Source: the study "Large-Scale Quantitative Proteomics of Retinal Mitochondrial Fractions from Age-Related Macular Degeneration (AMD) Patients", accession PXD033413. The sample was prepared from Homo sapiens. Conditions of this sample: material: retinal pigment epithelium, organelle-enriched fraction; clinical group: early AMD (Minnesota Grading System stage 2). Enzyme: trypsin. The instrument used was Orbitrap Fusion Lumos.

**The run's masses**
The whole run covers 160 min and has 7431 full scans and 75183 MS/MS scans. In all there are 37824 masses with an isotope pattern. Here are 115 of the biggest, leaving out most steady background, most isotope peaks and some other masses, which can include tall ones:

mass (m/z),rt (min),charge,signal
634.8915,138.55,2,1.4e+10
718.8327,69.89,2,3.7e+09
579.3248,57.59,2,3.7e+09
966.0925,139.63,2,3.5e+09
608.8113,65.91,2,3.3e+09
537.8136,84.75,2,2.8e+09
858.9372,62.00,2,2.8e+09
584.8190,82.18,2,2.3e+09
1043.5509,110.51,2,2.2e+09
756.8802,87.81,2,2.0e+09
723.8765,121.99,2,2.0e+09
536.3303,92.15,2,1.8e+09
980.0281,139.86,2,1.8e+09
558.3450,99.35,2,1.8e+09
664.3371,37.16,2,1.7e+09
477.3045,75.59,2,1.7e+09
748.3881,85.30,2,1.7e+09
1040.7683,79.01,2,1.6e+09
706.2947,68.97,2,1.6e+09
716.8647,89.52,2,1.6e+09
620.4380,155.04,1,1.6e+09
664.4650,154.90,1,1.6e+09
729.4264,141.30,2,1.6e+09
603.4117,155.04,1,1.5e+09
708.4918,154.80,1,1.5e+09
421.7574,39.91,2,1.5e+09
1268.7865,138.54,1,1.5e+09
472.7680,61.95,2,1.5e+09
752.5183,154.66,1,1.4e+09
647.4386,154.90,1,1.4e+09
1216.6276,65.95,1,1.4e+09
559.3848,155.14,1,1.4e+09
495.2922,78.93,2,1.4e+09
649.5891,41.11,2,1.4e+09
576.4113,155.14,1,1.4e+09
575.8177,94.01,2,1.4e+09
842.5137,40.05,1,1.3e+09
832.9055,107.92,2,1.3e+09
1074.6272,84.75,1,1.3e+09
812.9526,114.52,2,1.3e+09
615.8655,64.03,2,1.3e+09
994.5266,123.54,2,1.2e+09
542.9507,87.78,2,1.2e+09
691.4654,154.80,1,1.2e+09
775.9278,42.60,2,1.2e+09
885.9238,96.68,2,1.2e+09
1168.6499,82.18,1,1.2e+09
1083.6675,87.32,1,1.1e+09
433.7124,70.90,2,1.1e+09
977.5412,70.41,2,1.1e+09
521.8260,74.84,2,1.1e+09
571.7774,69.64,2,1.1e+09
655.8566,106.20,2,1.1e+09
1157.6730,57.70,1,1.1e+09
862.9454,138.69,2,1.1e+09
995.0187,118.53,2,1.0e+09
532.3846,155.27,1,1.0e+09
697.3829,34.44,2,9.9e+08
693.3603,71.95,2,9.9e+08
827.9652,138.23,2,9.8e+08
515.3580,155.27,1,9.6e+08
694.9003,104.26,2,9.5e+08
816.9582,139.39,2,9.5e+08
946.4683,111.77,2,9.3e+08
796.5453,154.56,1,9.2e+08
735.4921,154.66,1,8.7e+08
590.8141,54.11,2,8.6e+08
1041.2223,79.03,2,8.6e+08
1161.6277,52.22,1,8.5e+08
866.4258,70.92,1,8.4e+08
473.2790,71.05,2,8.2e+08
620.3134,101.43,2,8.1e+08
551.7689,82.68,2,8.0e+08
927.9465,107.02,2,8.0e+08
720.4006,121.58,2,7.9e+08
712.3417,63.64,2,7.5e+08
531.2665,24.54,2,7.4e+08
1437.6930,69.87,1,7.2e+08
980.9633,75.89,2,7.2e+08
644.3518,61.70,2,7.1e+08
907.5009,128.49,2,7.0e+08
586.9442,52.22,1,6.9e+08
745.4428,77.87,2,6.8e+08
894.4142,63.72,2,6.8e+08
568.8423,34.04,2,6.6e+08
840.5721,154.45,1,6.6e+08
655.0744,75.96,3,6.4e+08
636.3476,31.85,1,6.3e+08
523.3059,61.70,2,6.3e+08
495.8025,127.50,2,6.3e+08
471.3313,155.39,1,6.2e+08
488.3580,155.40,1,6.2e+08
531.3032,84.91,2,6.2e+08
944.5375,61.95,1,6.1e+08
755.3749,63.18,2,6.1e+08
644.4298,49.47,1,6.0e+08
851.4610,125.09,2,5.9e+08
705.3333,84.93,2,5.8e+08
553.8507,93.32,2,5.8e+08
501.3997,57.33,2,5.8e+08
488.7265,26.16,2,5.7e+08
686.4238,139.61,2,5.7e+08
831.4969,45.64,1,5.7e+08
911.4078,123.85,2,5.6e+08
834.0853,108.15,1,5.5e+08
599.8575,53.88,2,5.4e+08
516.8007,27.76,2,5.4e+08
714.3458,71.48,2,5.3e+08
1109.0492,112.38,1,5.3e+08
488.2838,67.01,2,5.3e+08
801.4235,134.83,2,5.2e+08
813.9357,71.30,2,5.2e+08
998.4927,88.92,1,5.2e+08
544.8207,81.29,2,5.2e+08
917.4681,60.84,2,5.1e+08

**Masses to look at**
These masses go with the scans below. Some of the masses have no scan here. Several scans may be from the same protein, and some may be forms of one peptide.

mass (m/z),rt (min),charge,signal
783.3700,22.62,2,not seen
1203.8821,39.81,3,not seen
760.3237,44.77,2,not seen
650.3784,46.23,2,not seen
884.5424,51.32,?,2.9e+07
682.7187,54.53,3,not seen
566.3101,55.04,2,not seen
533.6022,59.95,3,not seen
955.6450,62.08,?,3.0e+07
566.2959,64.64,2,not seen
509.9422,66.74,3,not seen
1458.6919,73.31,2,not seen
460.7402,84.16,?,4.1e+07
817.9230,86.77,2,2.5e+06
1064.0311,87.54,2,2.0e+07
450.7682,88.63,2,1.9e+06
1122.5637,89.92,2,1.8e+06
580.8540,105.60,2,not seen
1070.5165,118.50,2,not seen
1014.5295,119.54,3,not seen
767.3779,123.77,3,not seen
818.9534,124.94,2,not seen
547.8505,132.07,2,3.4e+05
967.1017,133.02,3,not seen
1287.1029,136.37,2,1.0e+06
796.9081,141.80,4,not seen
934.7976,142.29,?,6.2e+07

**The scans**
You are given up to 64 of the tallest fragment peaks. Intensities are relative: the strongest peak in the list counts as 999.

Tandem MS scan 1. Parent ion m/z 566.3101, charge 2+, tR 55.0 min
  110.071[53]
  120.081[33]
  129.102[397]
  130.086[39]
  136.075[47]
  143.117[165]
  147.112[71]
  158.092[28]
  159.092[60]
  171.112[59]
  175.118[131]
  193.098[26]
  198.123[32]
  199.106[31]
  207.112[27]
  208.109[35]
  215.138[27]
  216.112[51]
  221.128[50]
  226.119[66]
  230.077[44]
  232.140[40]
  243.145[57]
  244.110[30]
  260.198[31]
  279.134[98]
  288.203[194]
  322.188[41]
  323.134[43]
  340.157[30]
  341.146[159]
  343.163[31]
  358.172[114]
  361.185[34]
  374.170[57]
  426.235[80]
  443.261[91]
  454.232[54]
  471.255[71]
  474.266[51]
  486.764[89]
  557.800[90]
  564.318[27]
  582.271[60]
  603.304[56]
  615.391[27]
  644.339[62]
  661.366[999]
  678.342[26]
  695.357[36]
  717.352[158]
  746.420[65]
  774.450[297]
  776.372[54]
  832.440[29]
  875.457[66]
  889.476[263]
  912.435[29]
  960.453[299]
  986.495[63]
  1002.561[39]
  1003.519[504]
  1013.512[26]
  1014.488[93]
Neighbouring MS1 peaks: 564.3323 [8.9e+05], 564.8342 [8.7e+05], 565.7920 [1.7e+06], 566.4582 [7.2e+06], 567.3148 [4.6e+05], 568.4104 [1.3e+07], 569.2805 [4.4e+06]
Top candidate: KNDIPFELR (very high, 99%)
Protein: Glutathione S-transferase theta-1 (GSTT1, P30711)
Assignments:
ion	m/z
imm. F	120.08
y1-NH3+	158.09
y1+	175.12
b2-NH3+	226.12
ND internal	230.08
b2+	243.15
y2+	288.20
b3-H2O+	340.16
b3-NH3+	341.15
NDI internal	343.16
b3+	358.17
PFE internal	374.17
a4+	443.26
b4-NH3+	454.23
b4+	471.26
precursor-NH3++	557.80
y4+	564.32
y5-NH3+	644.34
y5+	661.37
y6+	774.45
y7+	889.48
y8-NH3+	986.50
y8+	1003.52
Apparently also in the isolation window: AVGWNELEGR (2+), giving b2+ 171.11, y2+ 232.14, y3+ 361.19, y4+ 474.27, y6+ 717.35, y8+ 960.45

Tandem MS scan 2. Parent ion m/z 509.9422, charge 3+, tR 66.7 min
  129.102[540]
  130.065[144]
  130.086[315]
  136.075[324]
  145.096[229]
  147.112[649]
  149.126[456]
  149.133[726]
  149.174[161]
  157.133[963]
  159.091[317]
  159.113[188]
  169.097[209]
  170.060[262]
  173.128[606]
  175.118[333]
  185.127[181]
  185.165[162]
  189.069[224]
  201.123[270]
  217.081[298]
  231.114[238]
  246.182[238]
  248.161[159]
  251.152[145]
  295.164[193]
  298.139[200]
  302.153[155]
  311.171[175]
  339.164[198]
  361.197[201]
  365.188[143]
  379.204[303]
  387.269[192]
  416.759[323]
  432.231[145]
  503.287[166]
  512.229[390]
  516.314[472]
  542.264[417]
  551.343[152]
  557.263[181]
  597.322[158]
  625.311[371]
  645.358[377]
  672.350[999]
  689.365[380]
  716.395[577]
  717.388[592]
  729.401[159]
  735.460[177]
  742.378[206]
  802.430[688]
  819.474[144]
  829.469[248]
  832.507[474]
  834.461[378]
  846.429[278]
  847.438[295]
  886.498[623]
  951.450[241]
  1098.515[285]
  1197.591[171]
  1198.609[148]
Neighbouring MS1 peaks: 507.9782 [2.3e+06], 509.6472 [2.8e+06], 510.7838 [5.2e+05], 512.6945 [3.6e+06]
Top candidate: unknown

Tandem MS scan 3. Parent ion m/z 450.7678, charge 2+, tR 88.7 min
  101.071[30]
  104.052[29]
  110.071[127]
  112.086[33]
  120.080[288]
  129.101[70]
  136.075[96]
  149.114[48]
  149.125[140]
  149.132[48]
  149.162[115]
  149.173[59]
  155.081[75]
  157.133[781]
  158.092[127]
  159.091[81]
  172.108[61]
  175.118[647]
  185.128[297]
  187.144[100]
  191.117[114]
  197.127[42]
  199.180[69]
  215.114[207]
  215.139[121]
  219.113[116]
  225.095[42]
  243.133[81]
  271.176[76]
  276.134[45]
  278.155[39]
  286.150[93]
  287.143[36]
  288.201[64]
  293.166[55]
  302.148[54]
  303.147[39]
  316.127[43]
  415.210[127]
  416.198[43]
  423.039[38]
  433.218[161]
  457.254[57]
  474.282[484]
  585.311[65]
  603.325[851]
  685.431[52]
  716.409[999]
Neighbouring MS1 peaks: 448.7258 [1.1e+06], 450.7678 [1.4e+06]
Top candidate: ALIEWIR (very high, 99%)
Protein: Carboxypeptidase D (CPD, O75976)
Assignments:
ion	m/z
imm. R-NH3	112.09
a2+	157.13
y1-NH3+	158.09
imm. W	159.09
y1+	175.12
b2+	185.13
IE-CO internal	215.14
IE internal	243.13
y2-NH3+	271.18
y2+	288.20
EW internal	316.13
y3-NH3+	457.25
y3+	474.28
y4-H2O+	585.31
y4+	603.33
y5+	716.41

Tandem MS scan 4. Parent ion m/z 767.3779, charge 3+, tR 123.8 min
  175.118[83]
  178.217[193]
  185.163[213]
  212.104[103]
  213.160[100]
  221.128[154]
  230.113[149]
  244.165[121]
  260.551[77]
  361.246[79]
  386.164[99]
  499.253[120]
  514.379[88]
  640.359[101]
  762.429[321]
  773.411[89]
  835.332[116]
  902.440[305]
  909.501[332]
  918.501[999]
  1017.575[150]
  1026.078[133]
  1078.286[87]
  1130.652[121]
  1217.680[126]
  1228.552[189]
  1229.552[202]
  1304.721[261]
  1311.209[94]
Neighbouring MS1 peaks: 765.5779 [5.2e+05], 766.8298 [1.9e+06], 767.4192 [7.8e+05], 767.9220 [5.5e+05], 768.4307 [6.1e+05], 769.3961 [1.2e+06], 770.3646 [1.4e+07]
Top candidate: VLEFHFEPNDYFTNSVLTK (high, 90%)
Protein: Nucleosome assembly protein 1-like 4 (NAP1L4, Q99733)
Assignments:
ion	m/z
a2+	185.16
b2+	213.16
y3+	361.25
y7+	762.43
b6+	773.41
b7+	902.44
y8+	909.50
b10+	1228.55
b10+ isotope	1229.55

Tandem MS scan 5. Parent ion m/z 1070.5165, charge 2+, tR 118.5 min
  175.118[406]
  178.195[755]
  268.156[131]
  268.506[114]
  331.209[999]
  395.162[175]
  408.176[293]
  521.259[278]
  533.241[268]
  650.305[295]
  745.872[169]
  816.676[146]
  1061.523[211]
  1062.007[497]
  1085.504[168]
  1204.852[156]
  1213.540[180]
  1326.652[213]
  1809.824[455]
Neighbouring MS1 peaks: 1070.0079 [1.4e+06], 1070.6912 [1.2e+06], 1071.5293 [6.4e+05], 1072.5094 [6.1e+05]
Top candidate: (+42.01)-TTYLEFIQQNEERDGVR (high, 90%)
Protein: Protein transport protein Sec23A (SEC23A, Q15436)
Assignments:
ion	m/z
y1+	175.12
y3+	331.21
b3+	408.18
b4+	521.26
b5+	650.31
y12++	745.87
precursor-H2O++	1061.52
precursor-NH3++	1062.01
y9-NH3+	1085.50
y10-NH3+	1213.54
y11-NH3+	1326.65
b14+	1809.82

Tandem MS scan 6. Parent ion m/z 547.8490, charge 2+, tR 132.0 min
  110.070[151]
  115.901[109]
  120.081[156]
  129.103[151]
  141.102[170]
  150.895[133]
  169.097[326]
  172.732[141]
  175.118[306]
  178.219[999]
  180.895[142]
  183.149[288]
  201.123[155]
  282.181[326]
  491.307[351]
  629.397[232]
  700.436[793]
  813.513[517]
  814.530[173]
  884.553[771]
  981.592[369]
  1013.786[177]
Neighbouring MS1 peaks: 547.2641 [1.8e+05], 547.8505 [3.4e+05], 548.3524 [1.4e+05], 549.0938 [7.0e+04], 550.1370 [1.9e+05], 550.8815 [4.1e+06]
Top candidate: LPAIALDLLR (very high, 99%)
Protein: Myb-binding protein 1A (MYBBP1A, Q9BQG0)
Assignments:
ion	m/z
PA-CO internal	141.10
PA internal	169.10
y1+	175.12
a2+	183.15
b3+	282.18
y9++	491.31
y5+	629.40
y6+	700.44
y7+	813.51
y8+	884.55

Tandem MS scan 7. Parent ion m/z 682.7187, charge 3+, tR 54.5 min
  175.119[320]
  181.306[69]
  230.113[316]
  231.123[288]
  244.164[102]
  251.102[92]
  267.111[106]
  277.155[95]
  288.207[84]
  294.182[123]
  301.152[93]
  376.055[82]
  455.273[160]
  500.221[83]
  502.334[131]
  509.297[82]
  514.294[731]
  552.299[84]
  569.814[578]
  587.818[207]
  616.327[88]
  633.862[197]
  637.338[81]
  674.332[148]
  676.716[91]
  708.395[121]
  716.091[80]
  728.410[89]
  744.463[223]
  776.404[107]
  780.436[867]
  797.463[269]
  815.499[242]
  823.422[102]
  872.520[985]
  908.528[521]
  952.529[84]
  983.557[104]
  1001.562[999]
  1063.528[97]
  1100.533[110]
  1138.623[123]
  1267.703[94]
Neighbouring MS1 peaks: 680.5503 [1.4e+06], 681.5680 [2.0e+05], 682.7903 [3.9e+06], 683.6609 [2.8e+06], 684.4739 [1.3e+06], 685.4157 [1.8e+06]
Top candidate: AAVGRPLDKHEGALETLLR (very high, 99%)
Protein: Programmed cell death 6-interacting protein (PDCD6IP, Q8WUM4)
Assignments:
ion	m/z
y1+	175.12
HE internal	267.11
y2+	288.21
b5+	455.27
y4+	502.33
b10-H2O++	514.29
y10++	569.81
b11++	587.82
b12++	616.33
y11++	633.86
precursor-H2O+++	676.72
b14++	708.40
y6+	744.46
b8+	780.44
y7+	815.50
y8+	872.52
b9+	908.53
y17++	952.53
y9-H2O+	983.56
y9+	1001.56
y10+	1138.62

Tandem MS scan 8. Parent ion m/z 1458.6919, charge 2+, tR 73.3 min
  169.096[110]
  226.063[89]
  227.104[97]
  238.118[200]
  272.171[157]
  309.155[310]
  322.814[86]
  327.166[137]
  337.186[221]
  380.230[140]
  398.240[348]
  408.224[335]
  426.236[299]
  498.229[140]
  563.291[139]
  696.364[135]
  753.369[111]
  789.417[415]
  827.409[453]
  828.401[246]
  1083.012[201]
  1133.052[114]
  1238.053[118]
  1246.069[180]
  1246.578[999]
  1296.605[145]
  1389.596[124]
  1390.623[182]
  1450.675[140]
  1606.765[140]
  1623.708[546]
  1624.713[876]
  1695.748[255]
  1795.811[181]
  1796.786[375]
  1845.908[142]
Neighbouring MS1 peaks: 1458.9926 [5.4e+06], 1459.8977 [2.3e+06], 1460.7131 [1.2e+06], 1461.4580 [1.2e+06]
Top candidate: APASVPETPTAVTAPHSSSWDTYYQPR (high, 90%)
Protein: Phosphatidylserine lipase ABHD16A (ABHD16A, O95870)
Assignments:
ion	m/z
b2+	169.10
y2+	272.17
b4-H2O+	309.16
b4+	327.17
a5+	398.24
b5-H2O+	408.22
b5+	426.24
y4+	563.29
b8+	753.37
y6+	827.41
y20++	1133.05
y22++	1246.07
y11+	1389.60
y13+	1623.71
y13+ isotope	1624.71
y15+	1795.81

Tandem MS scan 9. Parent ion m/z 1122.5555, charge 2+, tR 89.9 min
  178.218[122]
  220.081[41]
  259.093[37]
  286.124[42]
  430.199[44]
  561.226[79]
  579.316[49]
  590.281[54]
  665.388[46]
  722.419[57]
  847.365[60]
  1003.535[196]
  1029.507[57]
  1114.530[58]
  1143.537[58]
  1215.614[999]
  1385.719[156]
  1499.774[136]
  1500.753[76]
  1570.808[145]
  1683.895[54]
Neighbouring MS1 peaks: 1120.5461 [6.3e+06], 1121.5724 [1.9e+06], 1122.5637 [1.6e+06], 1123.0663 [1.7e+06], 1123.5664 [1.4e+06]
Top candidate: MTAQELANGIPDSGHLYASIR (high, 90%)
Protein: Presequence protease, mitochondrial (PITRM1, Q5JRX3)
Assignments:
ion	m/z
b3-H2O+	286.12
b5+	561.23
y6+	722.42
y9+	1003.54
b10+	1029.51
y11+	1215.61
y13+	1385.72
y14+	1499.77
y15+	1570.81
y16+	1683.90

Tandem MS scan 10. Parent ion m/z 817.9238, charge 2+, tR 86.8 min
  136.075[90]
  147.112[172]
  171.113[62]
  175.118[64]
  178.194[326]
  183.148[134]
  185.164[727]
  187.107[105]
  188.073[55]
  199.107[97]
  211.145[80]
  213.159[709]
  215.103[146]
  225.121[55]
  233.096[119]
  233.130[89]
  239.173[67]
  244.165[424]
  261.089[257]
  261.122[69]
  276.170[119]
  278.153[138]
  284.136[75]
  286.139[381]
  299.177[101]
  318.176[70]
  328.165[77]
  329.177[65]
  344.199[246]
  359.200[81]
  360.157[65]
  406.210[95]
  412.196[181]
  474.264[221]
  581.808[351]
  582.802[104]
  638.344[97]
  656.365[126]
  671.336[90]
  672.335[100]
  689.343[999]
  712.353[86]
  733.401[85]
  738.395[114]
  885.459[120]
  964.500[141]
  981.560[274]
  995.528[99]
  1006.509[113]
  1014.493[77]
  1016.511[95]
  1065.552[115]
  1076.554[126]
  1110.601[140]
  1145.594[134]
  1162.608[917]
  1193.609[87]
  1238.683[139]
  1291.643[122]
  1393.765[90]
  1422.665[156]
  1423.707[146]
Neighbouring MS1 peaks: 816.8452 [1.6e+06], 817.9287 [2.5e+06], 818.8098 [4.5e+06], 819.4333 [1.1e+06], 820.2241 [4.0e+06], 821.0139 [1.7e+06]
Top candidate: LVMEPTFKPWQMK (very high, 99%)
Protein: Presequence protease, mitochondrial (PITRM1, Q5JRX3)
Assignments:
ion	m/z
y1+	147.11
PT-CO internal	171.11
a2+	185.16
PT internal	199.11
b2+	213.16
ME-CO internal	233.10
ME internal	261.09
y2-NH3+	261.12
FK internal	276.17
y2+	278.15
PW internal	284.14
b3+	344.20
VME internal	360.16
y3+	406.21
PWQ internal	412.20
y9++	581.81
b6+	671.34
y5+	689.34
y7+	964.50
y8+	1065.55
y9+	1162.61
y10+	1291.64
y11+	1422.67

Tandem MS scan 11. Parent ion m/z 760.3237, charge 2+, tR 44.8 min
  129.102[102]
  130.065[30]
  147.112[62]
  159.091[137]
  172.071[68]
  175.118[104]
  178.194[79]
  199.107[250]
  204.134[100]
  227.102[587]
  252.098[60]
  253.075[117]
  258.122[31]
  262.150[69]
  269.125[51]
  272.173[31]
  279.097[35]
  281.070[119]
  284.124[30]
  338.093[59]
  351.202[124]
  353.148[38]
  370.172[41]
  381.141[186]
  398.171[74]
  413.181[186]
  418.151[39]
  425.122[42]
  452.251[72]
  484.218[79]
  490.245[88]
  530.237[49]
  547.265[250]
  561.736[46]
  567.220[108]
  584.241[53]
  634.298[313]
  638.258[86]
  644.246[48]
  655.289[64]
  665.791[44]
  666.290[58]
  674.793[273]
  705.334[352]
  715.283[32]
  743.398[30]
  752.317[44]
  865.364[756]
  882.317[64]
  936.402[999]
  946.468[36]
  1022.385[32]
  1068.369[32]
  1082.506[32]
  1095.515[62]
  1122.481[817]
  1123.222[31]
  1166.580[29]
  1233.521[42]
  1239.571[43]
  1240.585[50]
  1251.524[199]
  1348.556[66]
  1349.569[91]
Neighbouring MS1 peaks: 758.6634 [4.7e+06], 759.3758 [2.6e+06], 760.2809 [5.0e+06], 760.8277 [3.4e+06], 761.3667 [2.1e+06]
Top candidate: GNPEWAC(+57.02)ASGPMSR (very high, 99%)
Protein: Semaphorin-4A (SEMA4A, Q9H3S1)
Assignments:
ion	m/z
imm. W	159.09
b2+	172.07
y1+	175.12
PE-CO internal	199.11
PE internal	227.10
b3-NH3+	252.10
WA internal	258.12
y2+	262.15
b3+	269.13
a4+	370.17
b4-NH3+	381.14
b4+	398.17
PEW internal	413.18
WAC(+57.02) internal	418.15
PEWA internal	484.22
y4+	490.25
y5-NH3+	530.24
y5+	547.27
y10++	561.74
b5-NH3+	567.22
b5+	584.24
y6+	634.30
b6-NH3+	638.26
PEWAC(+57.02) internal	644.25
b6+	655.29
y12-H2O++	665.79
y12-H2O++ isotope	666.29
y12++	674.79
y7+	705.33
PEWAC(+57.02)A internal	715.28
y8+	865.36
y9+	936.40
y10+	1122.48
y11-H2O+	1233.52
y11+	1251.52
y12+	1348.56
y12+ isotope	1349.57

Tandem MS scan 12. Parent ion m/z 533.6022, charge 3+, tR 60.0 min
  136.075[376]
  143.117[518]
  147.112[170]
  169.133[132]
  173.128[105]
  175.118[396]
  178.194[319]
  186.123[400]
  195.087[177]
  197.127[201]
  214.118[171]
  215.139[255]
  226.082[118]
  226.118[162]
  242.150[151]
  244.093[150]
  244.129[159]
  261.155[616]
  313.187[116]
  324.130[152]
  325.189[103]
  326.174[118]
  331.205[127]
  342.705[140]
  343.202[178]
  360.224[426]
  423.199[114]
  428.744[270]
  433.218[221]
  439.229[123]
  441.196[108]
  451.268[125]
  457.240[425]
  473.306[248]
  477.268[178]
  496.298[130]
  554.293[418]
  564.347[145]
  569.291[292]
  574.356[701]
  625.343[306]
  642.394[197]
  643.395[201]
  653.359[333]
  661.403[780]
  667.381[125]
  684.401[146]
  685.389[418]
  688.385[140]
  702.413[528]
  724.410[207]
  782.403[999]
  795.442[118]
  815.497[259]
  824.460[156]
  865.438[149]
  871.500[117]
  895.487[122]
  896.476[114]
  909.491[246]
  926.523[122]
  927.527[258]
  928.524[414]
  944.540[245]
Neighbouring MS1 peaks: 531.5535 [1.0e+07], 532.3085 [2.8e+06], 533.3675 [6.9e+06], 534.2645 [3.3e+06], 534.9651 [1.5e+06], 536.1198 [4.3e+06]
Top candidate: GLSTAEMNAVEAIHR (high, 90%)
Protein: Suppressor of tumorigenicity 7 protein (ST7, Q9NRC1)
Assignments:
ion	m/z
a2+	143.12
y1+	175.12
y4+	496.30
y5+	625.34
y6+	724.41
y7+	795.44
y8+	909.49
Apparently also in the isolation window: NVKDPVEIQTLVNK (3+), giving y1+ 147.11, b2+ 214.12, y2+ 261.16, y3+ 360.22, b4+ 457.24, y4+ 473.31, b5+ 554.29, y5+ 574.36, b6+ 653.36, y6+ 702.41, b7+ 782.40, y7+ 815.50, b8+ 895.49, y8+ 944.54

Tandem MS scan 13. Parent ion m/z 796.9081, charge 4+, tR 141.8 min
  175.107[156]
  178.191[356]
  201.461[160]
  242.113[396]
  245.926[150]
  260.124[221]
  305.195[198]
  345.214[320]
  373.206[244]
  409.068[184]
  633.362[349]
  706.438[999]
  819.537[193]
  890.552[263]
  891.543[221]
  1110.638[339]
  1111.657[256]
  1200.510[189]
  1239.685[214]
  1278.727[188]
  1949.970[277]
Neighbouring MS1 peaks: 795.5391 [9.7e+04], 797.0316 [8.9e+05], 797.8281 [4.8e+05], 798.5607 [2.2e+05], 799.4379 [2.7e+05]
Top candidate: unidentified

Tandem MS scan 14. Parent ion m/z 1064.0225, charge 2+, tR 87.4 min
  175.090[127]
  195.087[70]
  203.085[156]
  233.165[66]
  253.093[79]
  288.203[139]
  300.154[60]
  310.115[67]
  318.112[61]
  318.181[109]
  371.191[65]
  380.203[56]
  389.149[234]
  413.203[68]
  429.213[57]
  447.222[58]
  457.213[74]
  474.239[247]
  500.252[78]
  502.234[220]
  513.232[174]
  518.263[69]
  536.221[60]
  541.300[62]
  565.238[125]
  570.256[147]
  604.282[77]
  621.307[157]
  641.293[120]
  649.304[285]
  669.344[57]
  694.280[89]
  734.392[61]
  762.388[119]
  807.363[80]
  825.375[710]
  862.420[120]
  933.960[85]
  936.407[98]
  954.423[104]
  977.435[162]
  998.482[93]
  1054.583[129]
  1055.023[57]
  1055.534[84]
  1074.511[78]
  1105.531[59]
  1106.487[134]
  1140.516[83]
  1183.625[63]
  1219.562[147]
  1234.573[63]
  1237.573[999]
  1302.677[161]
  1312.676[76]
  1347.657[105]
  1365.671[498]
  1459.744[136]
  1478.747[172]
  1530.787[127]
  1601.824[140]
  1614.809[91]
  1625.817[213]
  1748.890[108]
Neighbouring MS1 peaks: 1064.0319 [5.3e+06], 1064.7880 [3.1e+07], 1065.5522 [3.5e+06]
Top candidate: AMEGIFIKPSVEPSAGHDEL (very high, 99%)
Protein: Stromal cell-derived factor 2-like protein 1 (SDF2L1, Q9HCN8)
Assignments:
ion	m/z
a2+	175.09
GH internal	195.09
b2+	203.09
HD internal	253.09
EGI internal	300.15
GHD internal	310.12
MEG internal	318.11
GIF internal	318.18
b4+	389.15
PSVE internal	413.20
EGIF internal	447.22
a5+	474.24
b5+	502.23
y4+	513.23
PSAGHD internal	565.24
y5+	570.26
a6+	621.31
y6+	641.29
b6+	649.30
a7+	734.39
b7+	762.39
y8-H2O+	807.36
y8+	825.38
b18++	933.96
y9-H2O+	936.41
y9+	954.42
b19++	998.48
precursor-H2O++	1055.02
precursor-H2O++ isotope	1055.53
y11+	1140.52
y12-H2O+	1219.56
y12+	1237.57
b12+	1302.68
y13-H2O+	1347.66
y13+	1365.67
y14+	1478.75
b16+	1614.81
y15+	1625.82

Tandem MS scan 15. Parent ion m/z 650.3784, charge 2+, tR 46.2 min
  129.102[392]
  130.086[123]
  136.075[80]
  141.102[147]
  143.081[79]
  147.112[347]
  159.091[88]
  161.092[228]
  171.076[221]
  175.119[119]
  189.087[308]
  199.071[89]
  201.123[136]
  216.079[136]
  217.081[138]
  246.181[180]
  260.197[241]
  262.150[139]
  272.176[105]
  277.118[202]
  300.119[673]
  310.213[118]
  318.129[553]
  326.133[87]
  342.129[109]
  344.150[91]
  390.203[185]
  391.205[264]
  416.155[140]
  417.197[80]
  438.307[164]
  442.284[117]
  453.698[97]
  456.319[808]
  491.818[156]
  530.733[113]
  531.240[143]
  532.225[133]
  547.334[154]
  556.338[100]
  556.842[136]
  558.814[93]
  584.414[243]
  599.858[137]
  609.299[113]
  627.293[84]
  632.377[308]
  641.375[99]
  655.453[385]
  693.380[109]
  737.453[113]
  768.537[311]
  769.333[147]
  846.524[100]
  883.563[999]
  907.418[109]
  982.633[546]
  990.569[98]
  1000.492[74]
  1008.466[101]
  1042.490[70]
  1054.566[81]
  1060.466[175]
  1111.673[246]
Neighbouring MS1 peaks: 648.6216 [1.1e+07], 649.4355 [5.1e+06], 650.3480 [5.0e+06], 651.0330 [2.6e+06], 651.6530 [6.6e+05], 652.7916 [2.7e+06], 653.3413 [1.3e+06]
Top candidate: TSEVDLAKPLVK (very high, 99%)
Protein: Programmed cell death 6-interacting protein (PDCD6IP, Q8WUM4)
Assignments:
ion	m/z
y1-H2O+	129.10
y1-NH3+	130.09
y1+	147.11
a2+	161.09
b2-H2O+	171.08
b2+	189.09
SE-H2O internal	199.07
SE internal	217.08
y2+	246.18
b3-H2O+	300.12
PLV internal	310.21
b3+	318.13
b4+	417.20
y4-H2O+	438.31
y8++	442.28
y4+	456.32
y9++	491.82
b5+	532.23
y10-H2O++	547.33
y10++	556.34
y10++ isotope	556.84
y5+	584.41
y11++	599.86
b6-H2O+	627.29
precursor-H2O++	641.38
y6+	655.45
y7+	768.54
y8+	883.56
y9+	982.63
b10+	1054.57
y10+	1111.67

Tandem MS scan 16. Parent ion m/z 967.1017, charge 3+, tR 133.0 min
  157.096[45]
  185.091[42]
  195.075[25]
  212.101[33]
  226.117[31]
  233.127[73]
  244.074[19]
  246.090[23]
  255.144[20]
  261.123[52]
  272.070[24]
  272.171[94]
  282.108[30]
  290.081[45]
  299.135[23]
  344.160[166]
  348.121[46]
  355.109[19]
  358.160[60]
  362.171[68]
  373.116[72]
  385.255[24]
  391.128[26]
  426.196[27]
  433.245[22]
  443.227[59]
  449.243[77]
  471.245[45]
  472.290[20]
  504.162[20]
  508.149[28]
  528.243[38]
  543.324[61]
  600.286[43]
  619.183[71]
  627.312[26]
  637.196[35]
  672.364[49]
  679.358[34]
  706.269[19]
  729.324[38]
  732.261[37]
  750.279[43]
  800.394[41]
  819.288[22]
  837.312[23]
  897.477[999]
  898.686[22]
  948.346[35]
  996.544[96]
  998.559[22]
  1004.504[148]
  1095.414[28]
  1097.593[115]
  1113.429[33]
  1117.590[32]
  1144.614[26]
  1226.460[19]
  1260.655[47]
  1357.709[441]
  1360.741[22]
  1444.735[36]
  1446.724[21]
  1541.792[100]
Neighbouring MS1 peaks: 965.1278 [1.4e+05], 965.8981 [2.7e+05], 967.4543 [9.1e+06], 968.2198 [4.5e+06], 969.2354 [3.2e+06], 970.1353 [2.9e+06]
Top candidate: EC(+57.02)TMDLSEFMNPSPYTVPQEASLPR (very high, 99%)
Protein: H(+)/Cl(-) exchange transporter 7 (CLCN7, P51798)
Assignments:
ion	m/z
PS-CO internal	157.10
PS internal	185.09
NP internal	212.10
PQ internal	226.12
PY-CO internal	233.13
MN internal	246.09
y2-NH3+	255.14
PY internal	261.12
b2-H2O+	272.07
y2+	272.17
b2+	290.08
NPS internal	299.14
PYT-H2O internal	344.16
TMD internal	348.12
PYT internal	362.17
b3-H2O+	373.12
y3+	385.26
b3+	391.13
PQEA internal	426.20
y8++	449.24
y4+	472.29
b4-H2O+	504.16
C(+57.02)TMD internal	508.15
y5+	543.32
b5-H2O+	619.18
b5+	637.20
y6+	672.36
y12++	679.36
b6-H2O+	732.26
b6+	750.28
b7+	837.31
y8+	897.48
b8-H2O+	948.35
y9+	996.54
b9-H2O+	1095.41
y10+	1097.59
b9+	1113.43
b10-H2O+	1226.46
y11+	1260.66
y12+	1357.71
y13+	1444.74
y14+	1541.79

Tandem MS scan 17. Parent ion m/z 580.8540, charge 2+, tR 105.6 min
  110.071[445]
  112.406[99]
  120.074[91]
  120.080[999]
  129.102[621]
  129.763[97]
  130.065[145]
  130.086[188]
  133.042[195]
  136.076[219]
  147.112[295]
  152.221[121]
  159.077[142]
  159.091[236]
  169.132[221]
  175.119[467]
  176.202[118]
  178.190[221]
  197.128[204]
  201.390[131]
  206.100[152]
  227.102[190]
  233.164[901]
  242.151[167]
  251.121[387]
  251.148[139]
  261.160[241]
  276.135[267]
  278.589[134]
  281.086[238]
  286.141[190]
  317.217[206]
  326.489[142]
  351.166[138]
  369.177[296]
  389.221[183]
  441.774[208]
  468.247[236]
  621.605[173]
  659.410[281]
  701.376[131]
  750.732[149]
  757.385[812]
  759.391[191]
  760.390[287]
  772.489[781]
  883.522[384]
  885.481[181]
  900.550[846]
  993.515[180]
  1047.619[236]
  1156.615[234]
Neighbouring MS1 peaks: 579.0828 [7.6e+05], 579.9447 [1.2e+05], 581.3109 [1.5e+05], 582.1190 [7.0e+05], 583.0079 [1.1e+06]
Top candidate: LFQLQTLGLK (very high, 99%)
Protein: CCR4-NOT transcription complex subunit 6-like (CNOT6L, Q96LI5) (or a close relative)
Assignments:
ion	m/z
imm. F	120.08
y1-H2O+	129.10
y1-NH3+	130.09
y1+	147.11
a2+	233.16
b2+	261.16
y3+	317.22
b3+	389.22
y8-H2O++	441.77
y6+	659.41
y7+	772.49
y8-NH3+	883.52
y8+	900.55
y9+	1047.62

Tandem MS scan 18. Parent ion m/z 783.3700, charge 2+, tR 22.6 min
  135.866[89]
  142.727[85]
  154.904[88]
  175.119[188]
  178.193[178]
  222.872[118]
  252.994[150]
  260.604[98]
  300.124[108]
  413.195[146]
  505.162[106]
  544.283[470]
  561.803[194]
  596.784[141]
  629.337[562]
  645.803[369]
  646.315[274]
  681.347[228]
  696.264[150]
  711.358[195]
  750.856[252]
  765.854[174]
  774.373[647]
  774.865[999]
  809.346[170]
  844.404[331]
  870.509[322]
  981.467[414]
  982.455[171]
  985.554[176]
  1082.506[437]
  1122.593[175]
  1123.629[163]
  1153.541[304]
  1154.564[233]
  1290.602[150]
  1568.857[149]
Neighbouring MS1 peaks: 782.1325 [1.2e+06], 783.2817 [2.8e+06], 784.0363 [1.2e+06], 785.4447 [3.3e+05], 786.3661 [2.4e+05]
Top candidate: QFHATHYHPSNAR (very high, 99%)
Protein: Presequence protease, mitochondrial (PITRM1, Q5JRX3)
Assignments:
ion	m/z
y1+	175.12
b3+	413.20
y5+	544.28
y11++	645.80
y6+	681.35
precursor-H2O++	774.37
precursor-NH3++	774.87
y7+	844.40
y8+	981.47
y9+	1082.51
y10+	1153.54
y11+	1290.60

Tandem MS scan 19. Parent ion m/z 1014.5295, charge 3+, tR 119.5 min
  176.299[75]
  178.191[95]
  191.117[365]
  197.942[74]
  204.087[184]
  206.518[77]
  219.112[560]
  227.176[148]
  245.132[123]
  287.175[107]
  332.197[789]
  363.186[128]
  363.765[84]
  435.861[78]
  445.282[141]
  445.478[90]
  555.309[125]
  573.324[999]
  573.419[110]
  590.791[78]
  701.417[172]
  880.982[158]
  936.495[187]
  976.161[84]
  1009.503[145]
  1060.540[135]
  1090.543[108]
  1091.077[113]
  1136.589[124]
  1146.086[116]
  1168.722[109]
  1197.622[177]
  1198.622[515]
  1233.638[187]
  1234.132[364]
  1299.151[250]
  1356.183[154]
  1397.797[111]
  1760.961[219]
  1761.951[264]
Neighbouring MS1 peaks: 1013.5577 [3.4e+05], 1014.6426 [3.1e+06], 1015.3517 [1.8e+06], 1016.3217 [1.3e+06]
Top candidate: AFLLMASQYQQPHENDVAALLKPISEK (high, 90%)
Protein: Adenylyl cyclase-associated protein 2 (CAP2, P40123)
Assignments:
ion	m/z
a2+	191.12
b2+	219.11
LL internal	227.18
LM internal	245.13
b3+	332.20
y3+	363.19
b4+	445.28
y5-H2O+	555.31
y5+	573.32
y6+	701.42
y16++	880.98
y17-NH3++	936.50
y20-NH3++	1146.09
y11+	1168.72
y22++	1233.64
y22++ isotope	1234.13
y23++	1299.15
y13+	1397.80
y16+	1760.96
y16+ isotope	1761.95

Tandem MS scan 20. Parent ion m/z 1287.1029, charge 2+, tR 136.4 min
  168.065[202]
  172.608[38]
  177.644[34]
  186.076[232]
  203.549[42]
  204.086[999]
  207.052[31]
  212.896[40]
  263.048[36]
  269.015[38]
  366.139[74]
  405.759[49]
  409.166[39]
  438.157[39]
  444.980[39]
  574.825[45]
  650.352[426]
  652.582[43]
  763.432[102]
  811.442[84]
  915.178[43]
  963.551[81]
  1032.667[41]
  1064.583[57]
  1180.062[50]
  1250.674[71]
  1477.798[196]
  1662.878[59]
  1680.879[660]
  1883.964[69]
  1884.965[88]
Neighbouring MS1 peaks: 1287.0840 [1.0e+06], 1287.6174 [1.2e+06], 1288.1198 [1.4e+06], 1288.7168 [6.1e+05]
Top candidate: LN(+1095.40)WTSLLPASFTK (high, 90%)
Protein: Neutral cholesterol ester hydrolase 1 (NCEH1, Q6PIU2)
Assignments:
ion	m/z
oxonium HexNAc-2H2O	168.07
oxonium HexNAc-H2O	186.08
oxonium HexNAc	204.09
oxonium HexHexNAc	366.14
y6+	650.35
y7+	763.43
b7-NH3+	811.44
y9+	963.55
y10+	1064.58
y11+	1250.67
Y0+	1477.80
Y1+	1680.88
Y2+	1883.96
Y2+ isotope	1884.97

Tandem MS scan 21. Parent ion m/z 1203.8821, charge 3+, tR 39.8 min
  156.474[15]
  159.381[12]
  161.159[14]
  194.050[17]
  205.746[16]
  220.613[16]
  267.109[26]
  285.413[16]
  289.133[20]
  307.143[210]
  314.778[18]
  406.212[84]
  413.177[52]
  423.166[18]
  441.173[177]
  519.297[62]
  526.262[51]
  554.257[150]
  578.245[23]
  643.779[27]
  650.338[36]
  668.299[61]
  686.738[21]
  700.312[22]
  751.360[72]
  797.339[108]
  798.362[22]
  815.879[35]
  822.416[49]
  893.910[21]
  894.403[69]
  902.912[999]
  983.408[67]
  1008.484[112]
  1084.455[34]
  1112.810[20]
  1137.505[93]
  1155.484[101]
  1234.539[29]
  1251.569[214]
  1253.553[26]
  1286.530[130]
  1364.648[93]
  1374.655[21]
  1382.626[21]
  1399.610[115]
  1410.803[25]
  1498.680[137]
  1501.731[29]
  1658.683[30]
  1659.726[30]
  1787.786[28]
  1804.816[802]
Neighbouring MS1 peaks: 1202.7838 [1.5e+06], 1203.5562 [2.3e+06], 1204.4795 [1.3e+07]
Top candidate: KYSSSVSEQDSGLDGM(+15.99)PGSPPPSQPDPEHLDKPK (low, 55%)
Assignments:
ion	m/z
y32++	1659.73

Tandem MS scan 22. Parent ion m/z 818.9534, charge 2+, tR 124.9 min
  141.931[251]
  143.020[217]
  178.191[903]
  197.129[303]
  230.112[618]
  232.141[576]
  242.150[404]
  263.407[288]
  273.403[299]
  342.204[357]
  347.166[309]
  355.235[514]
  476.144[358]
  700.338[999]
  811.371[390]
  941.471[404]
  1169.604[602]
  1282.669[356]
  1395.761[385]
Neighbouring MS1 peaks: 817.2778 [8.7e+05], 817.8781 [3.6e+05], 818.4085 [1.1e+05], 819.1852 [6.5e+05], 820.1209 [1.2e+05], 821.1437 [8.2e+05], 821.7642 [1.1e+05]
Top candidate: QLLLDILQPQQN(+0.98)GR (very high, 99%)
Protein: Phosphorylase b kinase regulatory subunit beta (PHKB, Q93100)
Assignments:
ion	m/z
y2+	232.14
b2+	242.15
LLD internal	342.20
y3+	347.17
b3+	355.24
y6+	700.34
y7-NH3+	811.37
y11+	1282.67
y12+	1395.76

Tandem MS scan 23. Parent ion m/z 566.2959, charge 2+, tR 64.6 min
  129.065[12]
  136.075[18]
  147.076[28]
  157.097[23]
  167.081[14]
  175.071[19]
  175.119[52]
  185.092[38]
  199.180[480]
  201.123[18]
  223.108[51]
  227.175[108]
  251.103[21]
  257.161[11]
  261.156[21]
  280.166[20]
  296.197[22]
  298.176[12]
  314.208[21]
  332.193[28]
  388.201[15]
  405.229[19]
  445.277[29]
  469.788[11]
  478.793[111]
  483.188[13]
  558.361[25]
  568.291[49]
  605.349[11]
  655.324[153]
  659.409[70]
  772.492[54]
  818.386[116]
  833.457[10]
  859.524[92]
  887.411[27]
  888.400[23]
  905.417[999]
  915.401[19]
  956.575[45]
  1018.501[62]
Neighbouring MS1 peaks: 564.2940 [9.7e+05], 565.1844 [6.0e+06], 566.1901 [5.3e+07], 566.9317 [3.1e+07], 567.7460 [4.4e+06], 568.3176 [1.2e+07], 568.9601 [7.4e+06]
Top candidate: LISYSYMVR (very high, 99%)
Protein: Epoxide hydrolase 1 (EPHX1, P07099)
Assignments:
ion	m/z
imm. Y	136.08
y1+	175.12
a2+	199.18
IS internal	201.12
SY-CO internal	223.11
b2+	227.18
SY internal	251.10
y2-NH3+	257.16
b3-H2O+	296.20
b3+	314.21
y3-NH3+	388.20
y3+	405.23
y4+	568.29
y5+	655.32
y6+	818.39
y7-H2O+	887.41
y7-NH3+	888.40
y7+	905.42
y8+	1018.50

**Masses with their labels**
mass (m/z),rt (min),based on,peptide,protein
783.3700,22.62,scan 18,QFHATHYHPSNAR,PITRM1
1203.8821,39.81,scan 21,KYSSSVSEQDSGLDGM(+15.99)PGSPPPSQPDPEHLDKPK (uncertain),-
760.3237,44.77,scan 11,GNPEWAC(+57.02)ASGPMSR,SEMA4A
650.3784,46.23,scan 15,TSEVDLAKPLVK,PDCD6IP
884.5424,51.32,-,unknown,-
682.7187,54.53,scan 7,AAVGRPLDKHEGALETLLR,PDCD6IP
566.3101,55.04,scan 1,KNDIPFELR,GSTT1
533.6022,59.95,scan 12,GLSTAEMNAVEAIHR,ST7
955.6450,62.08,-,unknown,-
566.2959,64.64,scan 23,LISYSYMVR,EPHX1
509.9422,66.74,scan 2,unknown,-
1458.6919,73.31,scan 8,APASVPETPTAVTAPHSSSWDTYYQPR,ABHD16A
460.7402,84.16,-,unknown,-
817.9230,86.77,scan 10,LVMEPTFKPWQMK,PITRM1
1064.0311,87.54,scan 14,AMEGIFIKPSVEPSAGHDEL,SDF2L1
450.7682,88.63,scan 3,ALIEWIR,CPD
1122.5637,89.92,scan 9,MTAQELANGIPDSGHLYASIR,PITRM1
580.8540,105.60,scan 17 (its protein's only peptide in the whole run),LFQLQTLGLK,CNOT6L (or a close relative) (rests on one peptide)
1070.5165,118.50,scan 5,(+42.01)-TTYLEFIQQNEERDGVR,SEC23A
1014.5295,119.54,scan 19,AFLLMASQYQQPHENDVAALLKPISEK,CAP2
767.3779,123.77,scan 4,VLEFHFEPNDYFTNSVLTK,NAP1L4
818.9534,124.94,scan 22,QLLLDILQPQQN(+0.98)GR,PHKB
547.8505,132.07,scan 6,LPAIALDLLR,MYBBP1A
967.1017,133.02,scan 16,EC(+57.02)TMDLSEFMNPSPYTVPQEASLPR,CLCN7
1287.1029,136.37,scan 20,LN(+1095.40)WTSLLPASFTK,NCEH1
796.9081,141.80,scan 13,unknown,-
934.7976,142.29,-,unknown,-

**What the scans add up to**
- Scans 7 and 15: 2 peptides of Programmed cell death 6-interacting protein (PDCD6IP, Q8WUM4). These scans cover residues 12-23 and 52-70 of its 868 residues.
- Scans 9, 10 and 18: 3 peptides of Presequence protease, mitochondrial (PITRM1, Q5JRX3). These scans cover residues 252-264, 705-725 and 842-854 of its 1037 residues.